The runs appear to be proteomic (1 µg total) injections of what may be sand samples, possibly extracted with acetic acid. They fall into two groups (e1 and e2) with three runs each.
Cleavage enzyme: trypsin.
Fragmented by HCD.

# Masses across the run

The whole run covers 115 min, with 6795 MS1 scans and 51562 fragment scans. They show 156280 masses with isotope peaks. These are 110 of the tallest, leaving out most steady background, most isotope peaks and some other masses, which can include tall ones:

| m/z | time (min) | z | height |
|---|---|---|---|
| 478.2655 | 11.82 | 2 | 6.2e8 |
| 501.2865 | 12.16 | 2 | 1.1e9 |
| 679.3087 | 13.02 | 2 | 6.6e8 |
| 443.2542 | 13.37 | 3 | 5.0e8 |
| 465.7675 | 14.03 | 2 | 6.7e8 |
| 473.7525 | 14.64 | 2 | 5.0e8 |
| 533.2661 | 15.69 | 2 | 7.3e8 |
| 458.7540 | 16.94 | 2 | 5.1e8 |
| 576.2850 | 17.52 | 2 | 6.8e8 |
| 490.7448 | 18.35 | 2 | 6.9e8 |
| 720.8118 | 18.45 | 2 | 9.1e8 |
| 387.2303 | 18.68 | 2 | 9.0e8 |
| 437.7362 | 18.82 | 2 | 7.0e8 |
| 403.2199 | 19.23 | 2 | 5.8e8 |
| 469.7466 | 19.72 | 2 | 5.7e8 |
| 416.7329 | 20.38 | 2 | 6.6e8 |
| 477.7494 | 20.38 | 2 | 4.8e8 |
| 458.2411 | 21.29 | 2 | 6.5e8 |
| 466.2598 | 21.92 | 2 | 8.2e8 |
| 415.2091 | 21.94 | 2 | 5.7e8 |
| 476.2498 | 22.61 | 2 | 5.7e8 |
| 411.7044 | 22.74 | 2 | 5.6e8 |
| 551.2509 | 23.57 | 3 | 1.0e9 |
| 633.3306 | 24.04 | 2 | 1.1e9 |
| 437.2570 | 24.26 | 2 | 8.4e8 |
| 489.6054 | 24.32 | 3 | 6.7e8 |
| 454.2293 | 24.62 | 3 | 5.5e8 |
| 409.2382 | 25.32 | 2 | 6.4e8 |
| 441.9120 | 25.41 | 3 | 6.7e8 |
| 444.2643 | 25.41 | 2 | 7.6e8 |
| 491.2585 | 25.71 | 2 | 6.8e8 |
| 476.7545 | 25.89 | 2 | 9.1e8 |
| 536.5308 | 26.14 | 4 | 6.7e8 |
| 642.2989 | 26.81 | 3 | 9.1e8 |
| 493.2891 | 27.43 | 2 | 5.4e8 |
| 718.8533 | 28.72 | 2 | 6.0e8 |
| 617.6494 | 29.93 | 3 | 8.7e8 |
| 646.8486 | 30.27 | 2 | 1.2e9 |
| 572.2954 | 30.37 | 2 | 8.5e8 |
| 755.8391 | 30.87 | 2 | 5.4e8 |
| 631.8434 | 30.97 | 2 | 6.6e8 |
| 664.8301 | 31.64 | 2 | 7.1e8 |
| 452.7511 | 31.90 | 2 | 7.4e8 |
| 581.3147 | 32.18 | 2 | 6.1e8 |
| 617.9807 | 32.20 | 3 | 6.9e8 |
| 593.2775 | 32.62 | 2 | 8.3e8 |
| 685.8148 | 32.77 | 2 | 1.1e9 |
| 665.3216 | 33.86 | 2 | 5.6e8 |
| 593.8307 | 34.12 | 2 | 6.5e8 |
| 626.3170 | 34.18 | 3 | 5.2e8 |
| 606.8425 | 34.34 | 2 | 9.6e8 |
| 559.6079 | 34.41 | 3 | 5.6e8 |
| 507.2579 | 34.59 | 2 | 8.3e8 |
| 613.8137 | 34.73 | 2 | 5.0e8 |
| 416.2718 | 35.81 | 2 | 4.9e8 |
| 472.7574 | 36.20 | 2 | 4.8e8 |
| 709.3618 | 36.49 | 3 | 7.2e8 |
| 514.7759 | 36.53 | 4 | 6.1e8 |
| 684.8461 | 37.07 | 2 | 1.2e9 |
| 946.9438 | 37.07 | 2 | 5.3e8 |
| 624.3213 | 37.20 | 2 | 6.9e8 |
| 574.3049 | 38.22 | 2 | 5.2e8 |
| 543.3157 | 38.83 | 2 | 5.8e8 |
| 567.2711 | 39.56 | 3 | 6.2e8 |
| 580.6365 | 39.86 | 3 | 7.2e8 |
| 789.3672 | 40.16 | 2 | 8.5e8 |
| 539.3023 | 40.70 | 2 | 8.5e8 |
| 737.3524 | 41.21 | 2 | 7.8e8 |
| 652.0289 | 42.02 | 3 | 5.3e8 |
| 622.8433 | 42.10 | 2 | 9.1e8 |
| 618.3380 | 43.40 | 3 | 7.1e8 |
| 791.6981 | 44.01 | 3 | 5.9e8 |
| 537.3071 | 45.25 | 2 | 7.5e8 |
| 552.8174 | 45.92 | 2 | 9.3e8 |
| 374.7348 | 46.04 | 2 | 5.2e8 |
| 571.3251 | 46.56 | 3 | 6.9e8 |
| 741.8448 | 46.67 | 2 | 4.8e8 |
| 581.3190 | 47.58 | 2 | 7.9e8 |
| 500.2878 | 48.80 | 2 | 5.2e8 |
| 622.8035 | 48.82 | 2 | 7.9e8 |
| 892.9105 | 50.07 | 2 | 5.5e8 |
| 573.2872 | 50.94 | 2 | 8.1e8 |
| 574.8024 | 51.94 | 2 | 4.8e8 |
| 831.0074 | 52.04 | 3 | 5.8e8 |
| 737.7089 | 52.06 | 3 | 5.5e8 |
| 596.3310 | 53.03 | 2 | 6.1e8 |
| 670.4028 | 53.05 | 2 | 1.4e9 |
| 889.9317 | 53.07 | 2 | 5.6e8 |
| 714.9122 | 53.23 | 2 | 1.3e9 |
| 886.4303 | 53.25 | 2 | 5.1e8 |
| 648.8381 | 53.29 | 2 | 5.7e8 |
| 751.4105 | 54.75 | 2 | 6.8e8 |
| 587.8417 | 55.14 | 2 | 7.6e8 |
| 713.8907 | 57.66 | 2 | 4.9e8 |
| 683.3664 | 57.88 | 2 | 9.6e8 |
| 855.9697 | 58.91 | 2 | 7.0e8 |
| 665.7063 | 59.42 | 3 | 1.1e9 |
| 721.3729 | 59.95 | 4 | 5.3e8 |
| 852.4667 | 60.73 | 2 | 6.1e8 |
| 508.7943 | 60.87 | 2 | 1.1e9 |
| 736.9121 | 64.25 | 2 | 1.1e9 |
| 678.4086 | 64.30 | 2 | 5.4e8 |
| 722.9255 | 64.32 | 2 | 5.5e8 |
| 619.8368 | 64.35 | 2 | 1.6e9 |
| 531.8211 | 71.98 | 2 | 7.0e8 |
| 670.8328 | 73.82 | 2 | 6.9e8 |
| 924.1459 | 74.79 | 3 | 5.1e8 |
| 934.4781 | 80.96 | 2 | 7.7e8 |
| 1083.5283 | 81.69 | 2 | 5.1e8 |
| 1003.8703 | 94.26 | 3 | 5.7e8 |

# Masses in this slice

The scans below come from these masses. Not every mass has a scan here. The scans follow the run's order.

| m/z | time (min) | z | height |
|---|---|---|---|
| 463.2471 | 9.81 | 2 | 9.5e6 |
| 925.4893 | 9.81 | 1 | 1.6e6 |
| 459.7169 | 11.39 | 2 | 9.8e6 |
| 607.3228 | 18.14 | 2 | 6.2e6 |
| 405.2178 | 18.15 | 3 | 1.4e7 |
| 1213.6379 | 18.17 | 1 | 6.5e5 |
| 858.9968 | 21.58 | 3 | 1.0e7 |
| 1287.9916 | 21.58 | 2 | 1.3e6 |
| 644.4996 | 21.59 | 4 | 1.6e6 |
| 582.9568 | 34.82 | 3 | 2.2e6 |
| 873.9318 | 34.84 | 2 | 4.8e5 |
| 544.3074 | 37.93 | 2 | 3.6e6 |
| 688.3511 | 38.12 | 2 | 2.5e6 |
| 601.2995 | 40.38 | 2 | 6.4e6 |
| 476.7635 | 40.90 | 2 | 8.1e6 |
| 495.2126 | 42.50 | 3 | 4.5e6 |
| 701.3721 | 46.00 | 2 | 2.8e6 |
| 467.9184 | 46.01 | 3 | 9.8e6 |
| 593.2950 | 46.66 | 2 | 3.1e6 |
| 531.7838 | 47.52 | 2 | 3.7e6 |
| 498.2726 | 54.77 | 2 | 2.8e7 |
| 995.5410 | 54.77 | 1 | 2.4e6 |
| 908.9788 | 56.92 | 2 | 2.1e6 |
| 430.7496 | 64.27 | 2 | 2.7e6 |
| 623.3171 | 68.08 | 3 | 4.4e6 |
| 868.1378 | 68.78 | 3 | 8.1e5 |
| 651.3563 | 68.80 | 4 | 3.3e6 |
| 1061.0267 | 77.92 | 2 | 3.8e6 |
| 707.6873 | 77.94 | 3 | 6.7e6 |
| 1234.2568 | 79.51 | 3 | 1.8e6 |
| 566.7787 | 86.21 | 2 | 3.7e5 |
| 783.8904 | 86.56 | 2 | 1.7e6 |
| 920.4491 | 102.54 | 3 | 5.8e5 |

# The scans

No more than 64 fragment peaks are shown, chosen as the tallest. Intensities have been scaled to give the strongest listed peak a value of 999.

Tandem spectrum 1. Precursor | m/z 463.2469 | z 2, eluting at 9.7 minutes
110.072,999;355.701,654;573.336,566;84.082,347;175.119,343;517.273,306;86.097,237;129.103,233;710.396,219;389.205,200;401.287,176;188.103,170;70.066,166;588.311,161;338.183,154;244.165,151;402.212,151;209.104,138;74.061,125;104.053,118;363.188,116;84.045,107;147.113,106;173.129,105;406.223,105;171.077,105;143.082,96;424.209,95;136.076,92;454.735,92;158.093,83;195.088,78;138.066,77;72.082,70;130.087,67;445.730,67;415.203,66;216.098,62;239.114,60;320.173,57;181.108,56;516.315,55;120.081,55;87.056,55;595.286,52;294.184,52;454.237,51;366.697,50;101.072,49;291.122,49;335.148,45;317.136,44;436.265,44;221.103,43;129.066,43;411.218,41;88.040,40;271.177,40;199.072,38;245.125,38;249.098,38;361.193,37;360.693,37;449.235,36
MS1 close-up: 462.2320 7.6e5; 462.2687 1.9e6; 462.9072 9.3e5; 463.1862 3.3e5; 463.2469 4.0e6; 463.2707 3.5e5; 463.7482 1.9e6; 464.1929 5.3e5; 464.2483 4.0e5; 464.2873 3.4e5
Ions assigned:
74.061: imm(T)
86.097: imm(L/I)
87.056: a1
88.040: imm(D)
110.072: imm(H)
158.093: y1-NH3
175.119: y1
188.103: a2
195.088: int(HG)
199.072: b2-NH3
216.098: b2
221.103: int(TH-H2O)
239.114: int(TH)
271.177: y2-NH3
335.148: b3-H2O
355.701: y6++
401.287: y3
406.223: y7++
454.237: prec-H2O++
454.735: prec-NH3++
516.315: y4
573.336: y5
710.396: y6
Sequence: NTHGDIIR 99%

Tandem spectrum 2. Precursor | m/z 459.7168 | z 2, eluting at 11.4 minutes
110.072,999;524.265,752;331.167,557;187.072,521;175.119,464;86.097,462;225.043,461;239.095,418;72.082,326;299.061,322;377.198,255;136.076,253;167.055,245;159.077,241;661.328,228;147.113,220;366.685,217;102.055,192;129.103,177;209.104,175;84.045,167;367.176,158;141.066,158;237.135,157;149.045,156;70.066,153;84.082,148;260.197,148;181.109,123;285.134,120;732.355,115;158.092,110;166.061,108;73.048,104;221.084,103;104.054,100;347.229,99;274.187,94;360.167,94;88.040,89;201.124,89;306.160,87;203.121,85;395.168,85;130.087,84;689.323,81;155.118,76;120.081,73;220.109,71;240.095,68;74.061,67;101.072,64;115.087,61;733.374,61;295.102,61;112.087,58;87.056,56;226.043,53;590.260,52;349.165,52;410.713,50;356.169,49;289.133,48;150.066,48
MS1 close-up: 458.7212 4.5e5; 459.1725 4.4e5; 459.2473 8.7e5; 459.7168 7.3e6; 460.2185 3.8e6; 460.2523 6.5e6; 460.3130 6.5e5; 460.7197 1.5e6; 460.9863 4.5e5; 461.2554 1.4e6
Ions assigned:
84.045: imm(E-H2O)
102.055: imm(E)
104.054: imm(M)
110.072: imm(H)
112.087: imm(R-NH3)
120.081: imm(F)
158.092: y1-NH3
159.077: a2
175.119: y1
181.109: int(AH-CO)
187.072: b2
209.104: int(AH)
285.134: int(HF)
289.133: y2-NH3
306.160: y2
331.167: y5++
360.167: y3-NH3
366.685: y6++
367.176: a4
377.198: y3
395.168: b4
524.265: y4
661.328: y5
Sequence: GEAHFAMR 99%

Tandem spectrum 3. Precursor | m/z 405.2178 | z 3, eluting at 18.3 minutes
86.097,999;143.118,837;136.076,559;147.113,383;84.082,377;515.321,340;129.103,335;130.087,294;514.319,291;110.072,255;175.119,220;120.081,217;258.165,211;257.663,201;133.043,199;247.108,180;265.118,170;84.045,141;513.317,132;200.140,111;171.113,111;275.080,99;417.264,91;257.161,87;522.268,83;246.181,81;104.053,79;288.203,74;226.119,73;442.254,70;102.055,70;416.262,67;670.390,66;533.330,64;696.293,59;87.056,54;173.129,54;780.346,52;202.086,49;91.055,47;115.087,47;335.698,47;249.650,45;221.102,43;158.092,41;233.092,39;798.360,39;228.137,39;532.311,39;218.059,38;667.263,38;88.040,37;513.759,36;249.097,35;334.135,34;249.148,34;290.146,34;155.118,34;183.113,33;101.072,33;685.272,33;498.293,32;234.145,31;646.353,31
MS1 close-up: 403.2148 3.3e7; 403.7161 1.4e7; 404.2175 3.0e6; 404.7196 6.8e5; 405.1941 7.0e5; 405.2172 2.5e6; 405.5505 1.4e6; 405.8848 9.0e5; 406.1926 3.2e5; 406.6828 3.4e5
Ions assigned:
84.082: imm(K-NH3)
86.097: imm(L/I)
110.072: imm(H)
129.103: y1-H2O
130.087: y1-NH3
133.043: imm(C(cam))
143.118: a2
147.113: y1
171.113: b2
218.059: int(C(cam)G)
246.181: y2
258.165: y5-H2O++
275.080: int(C(cam)GG)
335.698: y6++
442.254: y9++
513.759: y10-NH3++
515.321: y5-H2O
522.268: y10++
533.330: y5
670.390: y6
Sequence: GLC(cam)GGVHSSIVK 99%

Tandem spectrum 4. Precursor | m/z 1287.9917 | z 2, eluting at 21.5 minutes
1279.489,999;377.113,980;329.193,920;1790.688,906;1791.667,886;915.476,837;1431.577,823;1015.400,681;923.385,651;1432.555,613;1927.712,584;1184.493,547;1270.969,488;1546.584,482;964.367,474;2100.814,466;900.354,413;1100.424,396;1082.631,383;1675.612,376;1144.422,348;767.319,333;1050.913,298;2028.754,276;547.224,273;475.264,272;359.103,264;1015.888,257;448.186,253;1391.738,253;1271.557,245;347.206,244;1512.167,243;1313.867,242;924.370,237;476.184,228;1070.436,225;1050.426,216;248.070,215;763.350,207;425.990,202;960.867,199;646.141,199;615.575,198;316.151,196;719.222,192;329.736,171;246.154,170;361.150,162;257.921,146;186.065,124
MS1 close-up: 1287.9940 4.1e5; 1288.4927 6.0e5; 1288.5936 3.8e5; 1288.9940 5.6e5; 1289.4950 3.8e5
Ions assigned:
246.154: y2
248.070: b2
316.151: int(SEV)
329.193: y3-H2O
347.206: y3
359.103: b3-H2O
377.113: b3
448.186: a4
475.264: y4
476.184: b4
547.224: b5
763.350: y6
767.319: b7-H2O
900.354: b8
923.385: y7
964.367: y15++
1070.436: y8
1144.422: b10
1184.493: y9
1279.489: prec-NH3++
1431.577: y11
1546.584: y12
1675.612: y13
1790.688: y14
1927.712: y15
2028.754: y16
Sequence: C(cam)SEVATHDEDSC(cam)NFC(cam)C(cam)QQTAR 99%

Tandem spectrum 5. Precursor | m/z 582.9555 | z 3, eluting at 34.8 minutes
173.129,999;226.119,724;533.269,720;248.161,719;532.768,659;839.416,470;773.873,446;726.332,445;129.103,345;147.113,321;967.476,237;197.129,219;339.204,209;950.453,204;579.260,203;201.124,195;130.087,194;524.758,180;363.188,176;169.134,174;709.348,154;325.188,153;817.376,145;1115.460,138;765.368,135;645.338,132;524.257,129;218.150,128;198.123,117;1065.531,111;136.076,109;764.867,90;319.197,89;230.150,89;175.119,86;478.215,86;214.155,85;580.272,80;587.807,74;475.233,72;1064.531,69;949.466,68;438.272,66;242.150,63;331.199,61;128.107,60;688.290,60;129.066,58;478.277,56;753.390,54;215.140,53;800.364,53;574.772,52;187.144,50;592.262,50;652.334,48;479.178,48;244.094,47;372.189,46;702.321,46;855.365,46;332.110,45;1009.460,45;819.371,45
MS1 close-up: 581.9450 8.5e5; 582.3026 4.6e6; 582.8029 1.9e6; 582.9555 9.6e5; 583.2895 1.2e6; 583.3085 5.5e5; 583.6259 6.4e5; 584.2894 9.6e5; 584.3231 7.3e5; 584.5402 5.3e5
Ions assigned:
129.103: y1-H2O
130.087: y1-NH3
147.113: y1
173.129: a2
201.124: b2
218.150: y2
319.197: y3
587.807: y10++
652.334: y11++
709.348: y12++
764.867: y13-H2O++
765.368: b13++
773.873: y13++
Sequence: SIENEIRDDNELTAK 99%
Apparently also in the isolation window: VPQIFTDDTK [z=2] - b2 197.129, y2 248.161, b3 325.188, y3 363.188, b4 438.272, y4 478.215, y5 579.260, y6 726.332, y7 839.416, y8 967.476, y9 1064.531

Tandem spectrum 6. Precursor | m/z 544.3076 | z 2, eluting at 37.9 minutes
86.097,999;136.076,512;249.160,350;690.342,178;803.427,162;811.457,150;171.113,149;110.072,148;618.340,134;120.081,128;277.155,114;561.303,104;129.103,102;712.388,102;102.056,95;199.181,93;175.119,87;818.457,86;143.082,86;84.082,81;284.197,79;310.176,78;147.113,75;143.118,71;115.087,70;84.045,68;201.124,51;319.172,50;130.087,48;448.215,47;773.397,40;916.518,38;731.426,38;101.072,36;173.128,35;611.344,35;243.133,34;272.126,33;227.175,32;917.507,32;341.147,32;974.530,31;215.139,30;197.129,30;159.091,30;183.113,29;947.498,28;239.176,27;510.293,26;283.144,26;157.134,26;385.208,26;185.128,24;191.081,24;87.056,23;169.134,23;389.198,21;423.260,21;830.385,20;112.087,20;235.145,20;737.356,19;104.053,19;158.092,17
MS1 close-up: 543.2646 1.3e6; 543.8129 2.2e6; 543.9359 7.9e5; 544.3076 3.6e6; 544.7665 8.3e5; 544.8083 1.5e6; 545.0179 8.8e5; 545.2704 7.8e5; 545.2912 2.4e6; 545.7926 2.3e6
Ions assigned:
84.082: imm(K-NH3)
86.097: imm(L/I)
129.103: y1-H2O
130.087: y1-NH3
136.076: imm(Y)
147.113: y1
173.128: int(VT-CO)
183.113: int(VT-H2O)
201.124: int(VT)
249.160: a2
277.155: b2
310.176: y2
423.260: y3
510.293: y4
611.344: y5
712.388: y6
811.457: y7
974.530: y8
Sequence: LYVTTSLYK 99%

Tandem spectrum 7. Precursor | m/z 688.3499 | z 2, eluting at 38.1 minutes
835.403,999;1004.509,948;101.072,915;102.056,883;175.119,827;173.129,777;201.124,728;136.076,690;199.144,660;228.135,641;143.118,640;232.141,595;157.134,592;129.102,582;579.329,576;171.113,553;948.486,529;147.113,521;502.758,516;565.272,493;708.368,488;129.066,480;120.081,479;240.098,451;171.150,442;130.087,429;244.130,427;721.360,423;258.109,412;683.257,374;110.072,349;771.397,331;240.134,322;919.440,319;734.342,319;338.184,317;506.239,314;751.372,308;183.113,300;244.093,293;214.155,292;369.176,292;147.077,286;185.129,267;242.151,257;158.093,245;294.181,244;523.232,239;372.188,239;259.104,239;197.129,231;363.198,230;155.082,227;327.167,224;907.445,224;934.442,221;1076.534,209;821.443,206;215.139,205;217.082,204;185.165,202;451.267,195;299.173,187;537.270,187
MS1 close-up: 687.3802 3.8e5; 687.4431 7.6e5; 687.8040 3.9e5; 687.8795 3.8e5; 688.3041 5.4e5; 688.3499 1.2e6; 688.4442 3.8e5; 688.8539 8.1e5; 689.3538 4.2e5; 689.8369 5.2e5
Ions assigned:
102.056: imm(E)
120.081: imm(F)
129.102: y1-H2O
130.087: y1-NH3
147.113: y1
173.129: a2
183.113: b2-H2O
201.124: b2
240.134: b3-H2O
259.104: int(SGN)
294.181: y2
369.176: int(PGVD)
372.188: b4
502.758: y9++
537.270: y4
734.342: y6-NH3
751.372: y6
907.445: y8
1004.509: y9
Sequence: LSGNPGVDVNEFK 99%

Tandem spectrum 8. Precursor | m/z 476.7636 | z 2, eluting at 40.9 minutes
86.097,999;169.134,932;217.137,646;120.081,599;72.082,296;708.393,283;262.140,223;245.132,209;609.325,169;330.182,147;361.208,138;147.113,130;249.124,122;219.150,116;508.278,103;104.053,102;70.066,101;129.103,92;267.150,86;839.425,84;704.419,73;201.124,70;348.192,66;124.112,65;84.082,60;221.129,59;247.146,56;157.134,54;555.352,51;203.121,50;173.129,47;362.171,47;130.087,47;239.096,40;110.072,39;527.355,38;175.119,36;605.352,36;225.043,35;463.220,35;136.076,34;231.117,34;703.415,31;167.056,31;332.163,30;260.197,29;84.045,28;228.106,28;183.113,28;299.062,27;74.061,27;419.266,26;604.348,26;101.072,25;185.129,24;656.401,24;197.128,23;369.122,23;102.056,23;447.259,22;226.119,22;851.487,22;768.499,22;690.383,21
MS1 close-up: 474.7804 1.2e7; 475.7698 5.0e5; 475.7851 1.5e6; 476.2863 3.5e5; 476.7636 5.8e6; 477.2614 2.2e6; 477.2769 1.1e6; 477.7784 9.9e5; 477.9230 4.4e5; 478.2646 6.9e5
Ions assigned:
72.082: imm(V)
74.061: imm(T)
84.082: imm(K-NH3)
86.097: imm(L/I)
104.053: imm(M)
120.081: imm(F)
129.103: y1-H2O
130.087: y1-NH3
147.113: y1
173.129: int(VT-CO)
183.113: int(VT-H2O)
201.124: int(VT)
203.121: int(MV-CO)
217.137: a2
219.150: int(FV-CO)
221.129: int(TF-CO)
231.117: int(MV)
245.132: b2
247.146: int(FV)
249.124: int(TF)
262.140: y2
330.182: int(VTF-H2O)
332.163: int(MVT)
348.192: int(VTF)
361.208: y3
362.171: int(FVD)
447.259: int(VTFV)
463.220: int(TFVD)
508.278: y4
609.325: y5
690.383: y6-H2O
708.393: y6
Sequence: LMVTFVDK 99%

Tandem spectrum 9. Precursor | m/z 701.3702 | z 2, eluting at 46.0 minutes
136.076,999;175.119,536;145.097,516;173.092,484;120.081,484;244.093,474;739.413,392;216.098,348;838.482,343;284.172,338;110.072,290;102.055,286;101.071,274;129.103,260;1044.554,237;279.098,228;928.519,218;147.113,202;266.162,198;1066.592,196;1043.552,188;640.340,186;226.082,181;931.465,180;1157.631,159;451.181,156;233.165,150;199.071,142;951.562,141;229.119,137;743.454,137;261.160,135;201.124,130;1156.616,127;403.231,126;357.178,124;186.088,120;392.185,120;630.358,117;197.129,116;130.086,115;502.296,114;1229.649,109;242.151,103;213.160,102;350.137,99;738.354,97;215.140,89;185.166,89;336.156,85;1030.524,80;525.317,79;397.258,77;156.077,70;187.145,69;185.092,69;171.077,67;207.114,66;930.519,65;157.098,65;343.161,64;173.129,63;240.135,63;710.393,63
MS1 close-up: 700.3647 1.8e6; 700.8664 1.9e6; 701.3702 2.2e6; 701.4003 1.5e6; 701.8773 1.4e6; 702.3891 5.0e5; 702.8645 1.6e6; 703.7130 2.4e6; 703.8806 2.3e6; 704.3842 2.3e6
Ions assigned:
101.071: imm(Q)
110.072: imm(H)
129.103: y1-H2O
130.086: y1-NH3
136.076: imm(Y)
145.097: a2
147.113: y1
173.092: b2
266.162: y2-H2O
284.172: y2
336.156: b3
343.161: int(VDQ)
350.137: int(AYD)
357.178: int(DQI)
392.185: int(YDL)
397.258: y3
451.181: b4
525.317: y4
640.340: y5
739.413: y6
838.482: y7
951.562: y8
1066.592: y9
1229.649: y10
Sequence: TAYDLVVDQIHK 90%

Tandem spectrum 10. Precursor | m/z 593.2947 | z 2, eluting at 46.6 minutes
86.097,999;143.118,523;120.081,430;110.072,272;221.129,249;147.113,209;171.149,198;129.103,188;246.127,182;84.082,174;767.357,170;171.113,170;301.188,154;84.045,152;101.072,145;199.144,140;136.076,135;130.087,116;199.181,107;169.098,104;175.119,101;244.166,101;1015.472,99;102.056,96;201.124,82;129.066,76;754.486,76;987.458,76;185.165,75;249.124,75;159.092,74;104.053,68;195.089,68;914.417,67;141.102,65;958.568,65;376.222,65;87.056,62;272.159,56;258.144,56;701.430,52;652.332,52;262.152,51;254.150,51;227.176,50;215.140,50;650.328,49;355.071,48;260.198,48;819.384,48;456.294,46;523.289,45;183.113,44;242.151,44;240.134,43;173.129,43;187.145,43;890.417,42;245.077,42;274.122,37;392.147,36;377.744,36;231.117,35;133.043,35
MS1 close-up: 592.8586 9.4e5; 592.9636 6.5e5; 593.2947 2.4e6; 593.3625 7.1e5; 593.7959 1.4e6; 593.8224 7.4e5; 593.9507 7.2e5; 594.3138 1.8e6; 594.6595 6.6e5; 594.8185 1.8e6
Ions assigned:
84.045: imm(E-H2O)
84.082: imm(K-NH3)
86.097: imm(L/I)
101.072: imm(Q)
102.056: imm(E)
120.081: imm(F)
129.103: y1-H2O
130.087: y1-NH3
143.118: a2
147.113: y1
171.113: b2
187.145: int(IT-CO)
215.140: int(IT)
221.129: int(TF-CO)
244.166: a3
245.077: int(DE)
249.124: int(TF)
254.150: b3-H2O
258.144: y2-NH3
272.159: b3
376.222: y3
392.147: int(FDE)
523.289: y4
652.332: y5
767.357: y6
914.417: y7
1015.472: y8
Sequence: GITFDEFTQK 99%

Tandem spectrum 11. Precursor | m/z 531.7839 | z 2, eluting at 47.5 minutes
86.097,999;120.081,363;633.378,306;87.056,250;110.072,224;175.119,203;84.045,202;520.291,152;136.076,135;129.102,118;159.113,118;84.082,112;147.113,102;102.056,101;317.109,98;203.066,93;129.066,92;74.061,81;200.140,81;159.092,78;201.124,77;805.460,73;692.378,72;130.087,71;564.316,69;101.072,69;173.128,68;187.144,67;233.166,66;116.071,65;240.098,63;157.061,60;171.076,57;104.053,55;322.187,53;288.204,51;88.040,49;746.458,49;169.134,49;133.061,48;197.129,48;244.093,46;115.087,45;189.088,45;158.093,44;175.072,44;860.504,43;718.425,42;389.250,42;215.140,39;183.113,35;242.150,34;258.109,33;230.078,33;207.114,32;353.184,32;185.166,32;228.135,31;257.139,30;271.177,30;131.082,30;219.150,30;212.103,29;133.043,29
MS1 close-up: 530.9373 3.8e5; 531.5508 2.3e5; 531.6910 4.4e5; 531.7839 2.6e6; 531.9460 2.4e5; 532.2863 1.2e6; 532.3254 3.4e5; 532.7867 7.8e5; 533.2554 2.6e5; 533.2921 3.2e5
Ions assigned:
74.061: imm(T)
86.097: imm(L/I)
87.056: imm(N)
88.040: imm(D)
104.053: imm(M)
158.093: y1-NH3
175.072: a2
175.119: y1
203.066: b2
271.177: y2-NH3
288.204: y2
317.109: b3
389.250: y3
520.291: y4
633.378: y5
746.458: y6
860.504: y7
Sequence: SDNILMTLR 99%

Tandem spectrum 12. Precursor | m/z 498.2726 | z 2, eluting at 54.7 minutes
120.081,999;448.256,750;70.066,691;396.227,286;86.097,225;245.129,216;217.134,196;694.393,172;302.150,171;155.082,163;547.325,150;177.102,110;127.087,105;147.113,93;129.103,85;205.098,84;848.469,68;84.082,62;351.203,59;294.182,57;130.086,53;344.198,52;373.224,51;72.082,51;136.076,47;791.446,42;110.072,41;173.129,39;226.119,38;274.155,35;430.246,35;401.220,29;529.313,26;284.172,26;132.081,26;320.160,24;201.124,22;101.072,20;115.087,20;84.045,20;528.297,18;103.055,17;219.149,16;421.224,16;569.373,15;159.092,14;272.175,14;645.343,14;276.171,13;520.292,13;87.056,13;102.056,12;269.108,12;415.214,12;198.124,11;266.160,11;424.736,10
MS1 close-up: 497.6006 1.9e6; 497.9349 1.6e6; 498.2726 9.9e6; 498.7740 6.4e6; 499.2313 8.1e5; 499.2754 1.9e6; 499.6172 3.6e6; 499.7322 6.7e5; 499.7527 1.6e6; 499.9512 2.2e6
Ions assigned:
70.066: imm(P)
72.082: imm(V)
84.082: imm(K-NH3)
120.081: imm(F)
127.087: int(GP-CO)
129.103: y1-H2O
130.086: y1-NH3
147.113: y1
155.082: int(GP)
177.102: a2
205.098: b2
217.134: int(PF-CO)
245.129: int(PF)
274.155: a3
276.171: y2-H2O
294.182: y2
302.150: b3
344.198: int(PFV)
351.203: y3
396.227: y7++
401.220: int(GPFV)
424.736: y8++
430.246: y4-H2O
448.256: y4
547.325: y5
645.343: b6
694.393: y6
791.446: y7
848.469: y8
Sequence: FGPFVPGFK 99%

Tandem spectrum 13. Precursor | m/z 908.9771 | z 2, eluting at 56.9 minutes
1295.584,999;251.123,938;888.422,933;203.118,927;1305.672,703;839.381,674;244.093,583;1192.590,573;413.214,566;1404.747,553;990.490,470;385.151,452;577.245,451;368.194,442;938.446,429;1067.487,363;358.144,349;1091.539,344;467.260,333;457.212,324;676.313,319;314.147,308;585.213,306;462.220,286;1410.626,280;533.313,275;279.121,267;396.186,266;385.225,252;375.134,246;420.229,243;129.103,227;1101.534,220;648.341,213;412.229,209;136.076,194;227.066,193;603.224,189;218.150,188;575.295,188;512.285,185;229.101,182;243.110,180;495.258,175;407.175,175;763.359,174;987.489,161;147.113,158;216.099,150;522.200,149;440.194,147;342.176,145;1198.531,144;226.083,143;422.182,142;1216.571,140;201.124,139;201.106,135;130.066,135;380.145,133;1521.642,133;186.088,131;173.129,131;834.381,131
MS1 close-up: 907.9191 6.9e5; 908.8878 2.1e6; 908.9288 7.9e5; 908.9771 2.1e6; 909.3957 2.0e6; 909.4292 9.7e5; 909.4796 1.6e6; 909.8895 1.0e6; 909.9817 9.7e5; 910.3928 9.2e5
Ions assigned:
129.103: y1-H2O
147.113: y1
216.099: int(TGG)
243.110: int(GAN)
314.147: b4
342.176: int(GANV)
396.186: b5-NH3
413.214: b5
420.229: y3
495.258: b6-NH3
512.285: b6
533.313: y4
648.341: y5
763.359: y6
990.490: y9
1091.539: y10
1192.590: y11
1305.672: y12
1404.747: y13
Sequence: AGANVVLTTGGIDDLC(cam)LK 99%
Apparently also in the isolation window: FMQDPMEVYVDDEAK [z=2] - y2 218.150, b3 407.175, y4 462.220, b4 522.200, y5 577.245, y6 676.313, y7 839.381, y8 938.446, y9 1067.487, y10 1198.531, y11 1295.584

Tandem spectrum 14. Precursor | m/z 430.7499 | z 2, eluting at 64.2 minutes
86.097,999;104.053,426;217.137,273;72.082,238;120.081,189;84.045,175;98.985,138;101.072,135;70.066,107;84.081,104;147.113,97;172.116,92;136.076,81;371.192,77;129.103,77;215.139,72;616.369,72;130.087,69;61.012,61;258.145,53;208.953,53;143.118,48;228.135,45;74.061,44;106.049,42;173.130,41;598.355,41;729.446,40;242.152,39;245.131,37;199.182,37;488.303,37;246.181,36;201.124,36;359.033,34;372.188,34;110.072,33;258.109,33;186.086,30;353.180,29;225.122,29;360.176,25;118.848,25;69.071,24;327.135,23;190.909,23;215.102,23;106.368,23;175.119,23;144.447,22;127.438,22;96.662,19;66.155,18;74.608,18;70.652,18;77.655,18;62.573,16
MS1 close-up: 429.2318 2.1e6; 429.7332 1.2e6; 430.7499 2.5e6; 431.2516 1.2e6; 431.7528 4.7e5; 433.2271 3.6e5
Ions assigned:
72.082: imm(V)
84.045: imm(E-H2O)
84.081: imm(K-NH3)
86.097: imm(L/I)
101.072: imm(Q)
104.053: imm(M)
129.103: y1-H2O
130.087: y1-NH3
147.113: y1
217.137: a2
242.152: int(LQ)
245.131: b2
246.181: y2
258.109: int(QE)
353.180: int(LQE-H2O)
371.192: int(LQE)
488.303: y4
598.355: y5-H2O
616.369: y5
729.446: y6
Sequence: MLQEIVK 70%; alternatively something else 30%

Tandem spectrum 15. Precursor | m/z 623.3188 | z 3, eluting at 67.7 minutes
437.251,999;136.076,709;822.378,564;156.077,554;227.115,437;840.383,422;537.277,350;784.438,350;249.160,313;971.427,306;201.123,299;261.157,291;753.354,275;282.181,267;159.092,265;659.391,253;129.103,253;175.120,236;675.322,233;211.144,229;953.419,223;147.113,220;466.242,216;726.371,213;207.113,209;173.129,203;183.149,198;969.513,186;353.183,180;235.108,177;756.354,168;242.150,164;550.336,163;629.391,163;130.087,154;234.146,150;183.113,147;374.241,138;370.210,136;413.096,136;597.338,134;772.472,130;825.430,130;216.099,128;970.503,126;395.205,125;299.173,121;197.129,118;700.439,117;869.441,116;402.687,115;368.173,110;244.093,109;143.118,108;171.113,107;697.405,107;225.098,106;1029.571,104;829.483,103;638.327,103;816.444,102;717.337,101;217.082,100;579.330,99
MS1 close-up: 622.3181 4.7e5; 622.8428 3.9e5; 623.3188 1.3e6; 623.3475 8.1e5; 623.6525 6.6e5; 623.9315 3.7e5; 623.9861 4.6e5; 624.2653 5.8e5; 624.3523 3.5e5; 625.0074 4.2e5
Ions assigned:
156.077: y1
225.098: b2
227.115: y2
242.150: int(GIA)
282.181: int(PLA)
368.173: b8-H2O++
395.205: b4
437.251: y4
466.242: b5
537.277: b6
550.336: y5
638.327: b7
697.405: y6
753.354: b8
784.438: y7
822.378: b9-H2O
840.383: b9
953.419: b10-H2O
971.427: b10
Sequence: HSGIAATDSMISFLPLAH 99%

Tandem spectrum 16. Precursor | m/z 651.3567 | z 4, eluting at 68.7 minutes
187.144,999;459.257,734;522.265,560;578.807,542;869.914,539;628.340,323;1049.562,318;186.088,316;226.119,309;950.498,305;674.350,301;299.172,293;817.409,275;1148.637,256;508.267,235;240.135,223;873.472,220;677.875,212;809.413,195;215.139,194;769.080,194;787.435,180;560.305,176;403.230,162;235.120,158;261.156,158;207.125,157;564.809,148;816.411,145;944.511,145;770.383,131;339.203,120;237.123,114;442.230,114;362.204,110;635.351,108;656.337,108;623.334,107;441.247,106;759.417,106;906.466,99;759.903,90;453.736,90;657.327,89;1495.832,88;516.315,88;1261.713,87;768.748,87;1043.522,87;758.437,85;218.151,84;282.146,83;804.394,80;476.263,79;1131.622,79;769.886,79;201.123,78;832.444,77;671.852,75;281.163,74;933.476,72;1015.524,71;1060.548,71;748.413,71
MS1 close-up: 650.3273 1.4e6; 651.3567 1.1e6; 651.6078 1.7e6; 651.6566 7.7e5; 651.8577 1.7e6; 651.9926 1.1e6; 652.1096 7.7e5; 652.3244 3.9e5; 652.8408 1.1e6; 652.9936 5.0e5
Ions assigned:
186.088: b2
261.156: y2
281.163: b3-H2O
282.146: b3-NH3
299.172: b3
339.203: int(LPQ)
362.204: y3
441.247: y4-H2O
442.230: y4-NH3
459.257: y4
476.263: int(PQLH)
560.305: y5
623.334: int(PQLHF)
656.337: y6-H2O
657.327: y6-NH3
674.350: y6
748.413: y13++
768.748: y19+++
769.080: y19+++ iso1
787.435: y7
809.413: int(PQLHFW)
832.444: y14-H2O++
933.476: y8-NH3
950.498: y8
1049.562: y9
1148.637: y10
1261.713: y11
1495.832: y13
Sequence: NALPQLHFWPHLVVYLNTPTNK 99%

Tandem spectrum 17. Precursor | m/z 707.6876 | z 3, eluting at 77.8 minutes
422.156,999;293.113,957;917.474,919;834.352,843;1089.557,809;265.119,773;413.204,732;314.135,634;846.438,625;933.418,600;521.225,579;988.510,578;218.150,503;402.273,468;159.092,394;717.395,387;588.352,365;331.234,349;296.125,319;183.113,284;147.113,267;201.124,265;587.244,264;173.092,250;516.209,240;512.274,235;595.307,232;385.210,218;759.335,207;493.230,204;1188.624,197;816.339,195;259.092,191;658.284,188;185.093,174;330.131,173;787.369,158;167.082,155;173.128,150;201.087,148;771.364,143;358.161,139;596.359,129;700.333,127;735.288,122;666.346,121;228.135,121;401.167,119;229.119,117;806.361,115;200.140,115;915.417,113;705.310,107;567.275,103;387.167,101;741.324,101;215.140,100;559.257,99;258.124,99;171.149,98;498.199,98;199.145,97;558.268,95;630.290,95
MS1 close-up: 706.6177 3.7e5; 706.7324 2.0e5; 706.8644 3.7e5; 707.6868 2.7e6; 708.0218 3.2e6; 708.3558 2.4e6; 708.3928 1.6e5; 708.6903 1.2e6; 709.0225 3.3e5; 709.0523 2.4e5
Ions assigned:
147.113: y1
159.092: imm(W)
167.082: int(PS-H2O)
171.149: int(VV-CO)
173.092: int(TA)
185.093: int(PS)
199.145: int(VV)
200.140: y2-H2O
201.087: int(AE)
201.124: y2-NH3
218.150: y2
229.119: int(EV)
258.124: int(WA)
259.092: int(EE)
265.119: a2
293.113: b2
296.125: int(PSE-H2O)
314.135: int(PSE)
330.131: int(AEE)
331.234: y3
358.161: int(EEV)
387.167: int(EWA)
401.167: int(AAEE)
402.273: y4
413.204: int(EVPS)
422.156: b3
493.230: a4
512.274: int(PSEVV)
516.209: int(AEEW)
521.225: b4
588.352: y5
705.310: b6
717.395: y6
806.361: a7
816.339: b7-H2O
834.352: b7
846.438: y7
915.417: b8-H2O
917.474: y8
933.418: b8
988.510: y9
1089.557: y10
1188.624: y11
Sequence: YEEVPSEVVTAAEEWAIAK 99%

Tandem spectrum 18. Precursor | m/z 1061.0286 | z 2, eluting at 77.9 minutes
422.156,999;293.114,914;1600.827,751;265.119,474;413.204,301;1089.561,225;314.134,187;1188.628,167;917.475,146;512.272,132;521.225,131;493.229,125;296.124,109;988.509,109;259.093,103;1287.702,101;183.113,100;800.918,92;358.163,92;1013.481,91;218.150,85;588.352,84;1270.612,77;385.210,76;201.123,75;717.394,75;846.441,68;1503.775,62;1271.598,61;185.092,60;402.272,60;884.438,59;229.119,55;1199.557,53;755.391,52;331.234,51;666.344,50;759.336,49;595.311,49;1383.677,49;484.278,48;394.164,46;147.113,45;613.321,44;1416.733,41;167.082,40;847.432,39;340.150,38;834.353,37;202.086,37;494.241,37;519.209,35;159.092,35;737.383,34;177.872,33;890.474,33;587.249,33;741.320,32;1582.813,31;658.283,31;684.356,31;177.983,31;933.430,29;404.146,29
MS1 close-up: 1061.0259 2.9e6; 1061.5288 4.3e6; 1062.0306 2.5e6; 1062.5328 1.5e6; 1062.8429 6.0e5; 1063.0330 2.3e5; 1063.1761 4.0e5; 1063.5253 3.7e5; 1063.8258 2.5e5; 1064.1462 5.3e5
Same neutral mass as scan 17, at another charge and at about the same time. Shared peaks include scan 17's y4, y5, y6, y7, y8, y9, y10 and y11.
Ions assigned:
147.113: y1
159.092: imm(W)
167.082: int(PS-H2O)
185.092: int(PS)
201.123: y2-NH3
218.150: y2
229.119: int(EV)
259.093: int(EE)
265.119: a2
293.114: b2
296.124: int(PSE-H2O)
314.134: int(PSE)
331.234: y3
340.150: int(EEV-H2O)
358.163: int(EEV)
394.164: a3
402.272: y4
404.146: b3-H2O
413.204: int(EVPS)
422.156: b3
493.229: a4
512.272: int(PSEVV)
521.225: b4
588.352: y5
613.321: int(PSEVVT)
717.394: y6
800.918: y15++
834.353: b7
846.441: y7
917.475: y8
933.430: b8
988.509: y9
1089.561: y10
1188.628: y11
1287.702: y12
1416.733: y13
1503.775: y14
1582.813: y15-H2O
1600.827: y15
Sequence: YEEVPSEVVTAAEEWAIAK 99%

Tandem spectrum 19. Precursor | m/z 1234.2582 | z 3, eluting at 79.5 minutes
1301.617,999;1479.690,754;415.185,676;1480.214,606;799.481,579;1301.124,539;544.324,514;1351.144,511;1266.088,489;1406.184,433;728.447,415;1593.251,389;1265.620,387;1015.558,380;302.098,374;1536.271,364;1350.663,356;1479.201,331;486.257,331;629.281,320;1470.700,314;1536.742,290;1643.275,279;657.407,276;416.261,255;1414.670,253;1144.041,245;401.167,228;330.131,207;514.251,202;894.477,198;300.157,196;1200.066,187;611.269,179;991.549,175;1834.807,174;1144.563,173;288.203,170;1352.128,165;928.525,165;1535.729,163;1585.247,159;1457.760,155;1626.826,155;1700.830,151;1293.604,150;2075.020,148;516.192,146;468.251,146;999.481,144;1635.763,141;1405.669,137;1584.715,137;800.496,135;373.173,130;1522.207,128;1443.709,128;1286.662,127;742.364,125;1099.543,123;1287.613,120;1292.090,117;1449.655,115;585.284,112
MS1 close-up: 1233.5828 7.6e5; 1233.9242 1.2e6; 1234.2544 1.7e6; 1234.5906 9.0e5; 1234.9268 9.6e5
Ions assigned:
288.203: y2
300.157: b3
302.098: int(GED)
330.131: int(DVD)
401.167: int(GEDV)
415.185: b4
416.261: y3
486.257: a5
514.251: b5
544.324: y4
611.269: b6-H2O
629.281: b6
657.407: y5
728.447: y6
742.364: b7
799.481: y7
928.525: y8
999.481: b9
1015.558: y9
1265.620: b12-H2O
1293.604: y25-NH3++
1480.214: y28++
1536.742: y29++
1585.247: y30-H2O++
1643.275: b32++
Sequence: LGEDVDLEQVANECHGFVGADLASLCSEAAIQQIR 90%

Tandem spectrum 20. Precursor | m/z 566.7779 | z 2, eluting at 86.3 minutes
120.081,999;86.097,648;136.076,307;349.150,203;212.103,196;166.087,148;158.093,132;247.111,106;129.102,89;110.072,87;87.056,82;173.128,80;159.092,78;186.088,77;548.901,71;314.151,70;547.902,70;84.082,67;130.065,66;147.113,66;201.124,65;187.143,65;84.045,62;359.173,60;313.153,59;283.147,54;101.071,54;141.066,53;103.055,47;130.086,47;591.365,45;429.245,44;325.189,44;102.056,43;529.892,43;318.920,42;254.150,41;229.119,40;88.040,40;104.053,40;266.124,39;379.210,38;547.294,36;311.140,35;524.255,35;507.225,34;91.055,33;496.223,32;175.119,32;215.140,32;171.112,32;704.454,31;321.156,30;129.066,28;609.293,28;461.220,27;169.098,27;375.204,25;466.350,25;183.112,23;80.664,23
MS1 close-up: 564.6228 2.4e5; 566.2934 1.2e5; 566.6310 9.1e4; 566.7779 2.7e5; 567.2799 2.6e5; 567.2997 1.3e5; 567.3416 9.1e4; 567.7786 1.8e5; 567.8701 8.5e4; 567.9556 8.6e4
Ions assigned:
86.097: imm(L/I)
87.056: a1
120.081: imm(F)
136.076: imm(Y)
158.093: a2
166.087: y1
186.088: b2
212.103: int(PN)
283.147: int(YF-CO)
311.140: int(YF)
313.153: y2
321.156: a3
325.189: int(LPN)
349.150: b3
359.173: int(PNF)
496.223: b4
507.225: y4-NH3
524.255: y4
609.293: b5
Sequence: NAYFLPNFF 70%; alternatively something else 30%

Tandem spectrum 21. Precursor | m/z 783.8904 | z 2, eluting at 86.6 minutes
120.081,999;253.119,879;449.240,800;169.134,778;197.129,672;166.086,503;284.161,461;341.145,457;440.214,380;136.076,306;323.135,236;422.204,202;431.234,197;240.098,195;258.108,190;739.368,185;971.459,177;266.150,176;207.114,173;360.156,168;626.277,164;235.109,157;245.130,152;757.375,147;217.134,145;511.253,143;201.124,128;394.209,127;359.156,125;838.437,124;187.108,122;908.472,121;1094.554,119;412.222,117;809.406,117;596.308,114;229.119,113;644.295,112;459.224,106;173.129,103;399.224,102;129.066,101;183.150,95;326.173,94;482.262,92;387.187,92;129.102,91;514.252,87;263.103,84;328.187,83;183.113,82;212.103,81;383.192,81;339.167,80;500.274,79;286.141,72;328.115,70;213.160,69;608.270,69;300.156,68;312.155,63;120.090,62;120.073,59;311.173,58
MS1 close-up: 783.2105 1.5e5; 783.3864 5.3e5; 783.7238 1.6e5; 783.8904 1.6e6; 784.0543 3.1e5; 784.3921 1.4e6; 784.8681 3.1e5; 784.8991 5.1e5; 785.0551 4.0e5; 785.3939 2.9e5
Ions assigned:
120.081: imm(F)
166.086: y1
169.134: int(PV-CO)
173.129: int(TV-CO)
183.113: int(TV-H2O)
187.108: int(VS)
197.129: int(PV)
201.124: int(TV)
213.160: int(LV)
217.134: int(FP-CO)
229.119: int(DL)
235.109: y2-H2O
240.098: b2-H2O
245.130: int(FP)
253.119: y2
258.108: b2
263.103: int(DF)
266.150: int(PVS-H2O)
284.161: int(PVS)
286.141: int(VAD)
300.156: int(ADL)
328.187: int(DLV)
341.145: b3-H2O
359.156: b3
360.156: int(DFP)
387.187: int(TVAD)
399.224: int(VADL)
431.234: y4-H2O
440.214: b4-H2O
449.240: y4
459.224: int(VDFP)
511.253: b5-H2O
596.308: y5
626.277: b6-H2O
644.295: b6
739.368: b7-H2O
757.375: b7
838.437: b8-H2O
971.459: b9
Sequence: EQTVADLVDFPVSF 99%

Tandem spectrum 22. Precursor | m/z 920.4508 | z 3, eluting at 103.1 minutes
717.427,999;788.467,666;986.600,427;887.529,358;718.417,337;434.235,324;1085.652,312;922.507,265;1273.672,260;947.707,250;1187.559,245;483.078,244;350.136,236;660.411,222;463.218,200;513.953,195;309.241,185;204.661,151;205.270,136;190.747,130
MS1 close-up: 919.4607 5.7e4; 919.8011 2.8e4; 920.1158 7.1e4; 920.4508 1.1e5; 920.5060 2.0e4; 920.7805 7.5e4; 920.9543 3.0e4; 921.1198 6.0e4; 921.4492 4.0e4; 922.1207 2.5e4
Ions assigned: no ion series assigned
Sequence: none found
A peptide near this m/z would explain some peaks: GEYC(cam)MFNDDIQGTAAVVVAGLLASTR [z=3] - b3 350.136, y4 434.235, y7 717.427, y8 788.467, y9 887.529, y10 986.600

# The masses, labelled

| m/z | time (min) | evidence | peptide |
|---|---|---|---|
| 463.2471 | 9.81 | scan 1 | NTHGDIIR |
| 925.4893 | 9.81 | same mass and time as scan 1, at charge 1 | NTHGDIIR |
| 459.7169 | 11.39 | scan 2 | GEAHFAMR |
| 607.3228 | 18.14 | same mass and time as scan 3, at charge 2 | GLC(cam)GGVHSSIVK |
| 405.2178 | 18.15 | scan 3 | GLC(cam)GGVHSSIVK |
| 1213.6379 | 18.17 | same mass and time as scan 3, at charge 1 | GLC(cam)GGVHSSIVK |
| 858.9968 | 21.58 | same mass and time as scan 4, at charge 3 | C(cam)SEVATHDEDSC(cam)NFC(cam)C(cam)QQTAR |
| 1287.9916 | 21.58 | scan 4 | C(cam)SEVATHDEDSC(cam)NFC(cam)C(cam)QQTAR |
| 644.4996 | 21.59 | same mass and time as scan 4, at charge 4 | C(cam)SEVATHDEDSC(cam)NFC(cam)C(cam)QQTAR |
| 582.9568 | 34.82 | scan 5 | SIENEIRDDNELTAK |
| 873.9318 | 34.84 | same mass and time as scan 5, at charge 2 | SIENEIRDDNELTAK |
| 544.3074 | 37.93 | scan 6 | LYVTTSLYK |
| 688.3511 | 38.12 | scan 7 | LSGNPGVDVNEFK |
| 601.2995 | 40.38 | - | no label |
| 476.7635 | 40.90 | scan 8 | LMVTFVDK |
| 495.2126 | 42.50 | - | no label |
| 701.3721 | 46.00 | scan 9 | TAYDLVVDQIHK |
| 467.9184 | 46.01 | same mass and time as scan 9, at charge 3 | TAYDLVVDQIHK |
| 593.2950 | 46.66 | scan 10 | GITFDEFTQK |
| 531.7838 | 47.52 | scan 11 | SDNILMTLR |
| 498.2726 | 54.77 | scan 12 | FGPFVPGFK |
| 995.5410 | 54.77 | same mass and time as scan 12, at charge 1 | FGPFVPGFK |
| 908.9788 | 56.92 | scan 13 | AGANVVLTTGGIDDLC(cam)LK |
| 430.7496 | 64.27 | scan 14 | MLQEIVK (uncertain) |
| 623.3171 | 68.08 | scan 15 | HSGIAATDSMISFLPLAH |
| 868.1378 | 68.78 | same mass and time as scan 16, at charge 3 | NALPQLHFWPHLVVYLNTPTNK |
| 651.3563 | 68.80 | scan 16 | NALPQLHFWPHLVVYLNTPTNK |
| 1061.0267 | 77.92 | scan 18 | YEEVPSEVVTAAEEWAIAK |
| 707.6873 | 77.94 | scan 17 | YEEVPSEVVTAAEEWAIAK |
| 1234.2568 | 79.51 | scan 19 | LGEDVDLEQVANECHGFVGADLASLCSEAAIQQIR |
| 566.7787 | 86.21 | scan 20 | NAYFLPNFF (uncertain) |
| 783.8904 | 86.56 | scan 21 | EQTVADLVDFPVSF |
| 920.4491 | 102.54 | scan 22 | no label |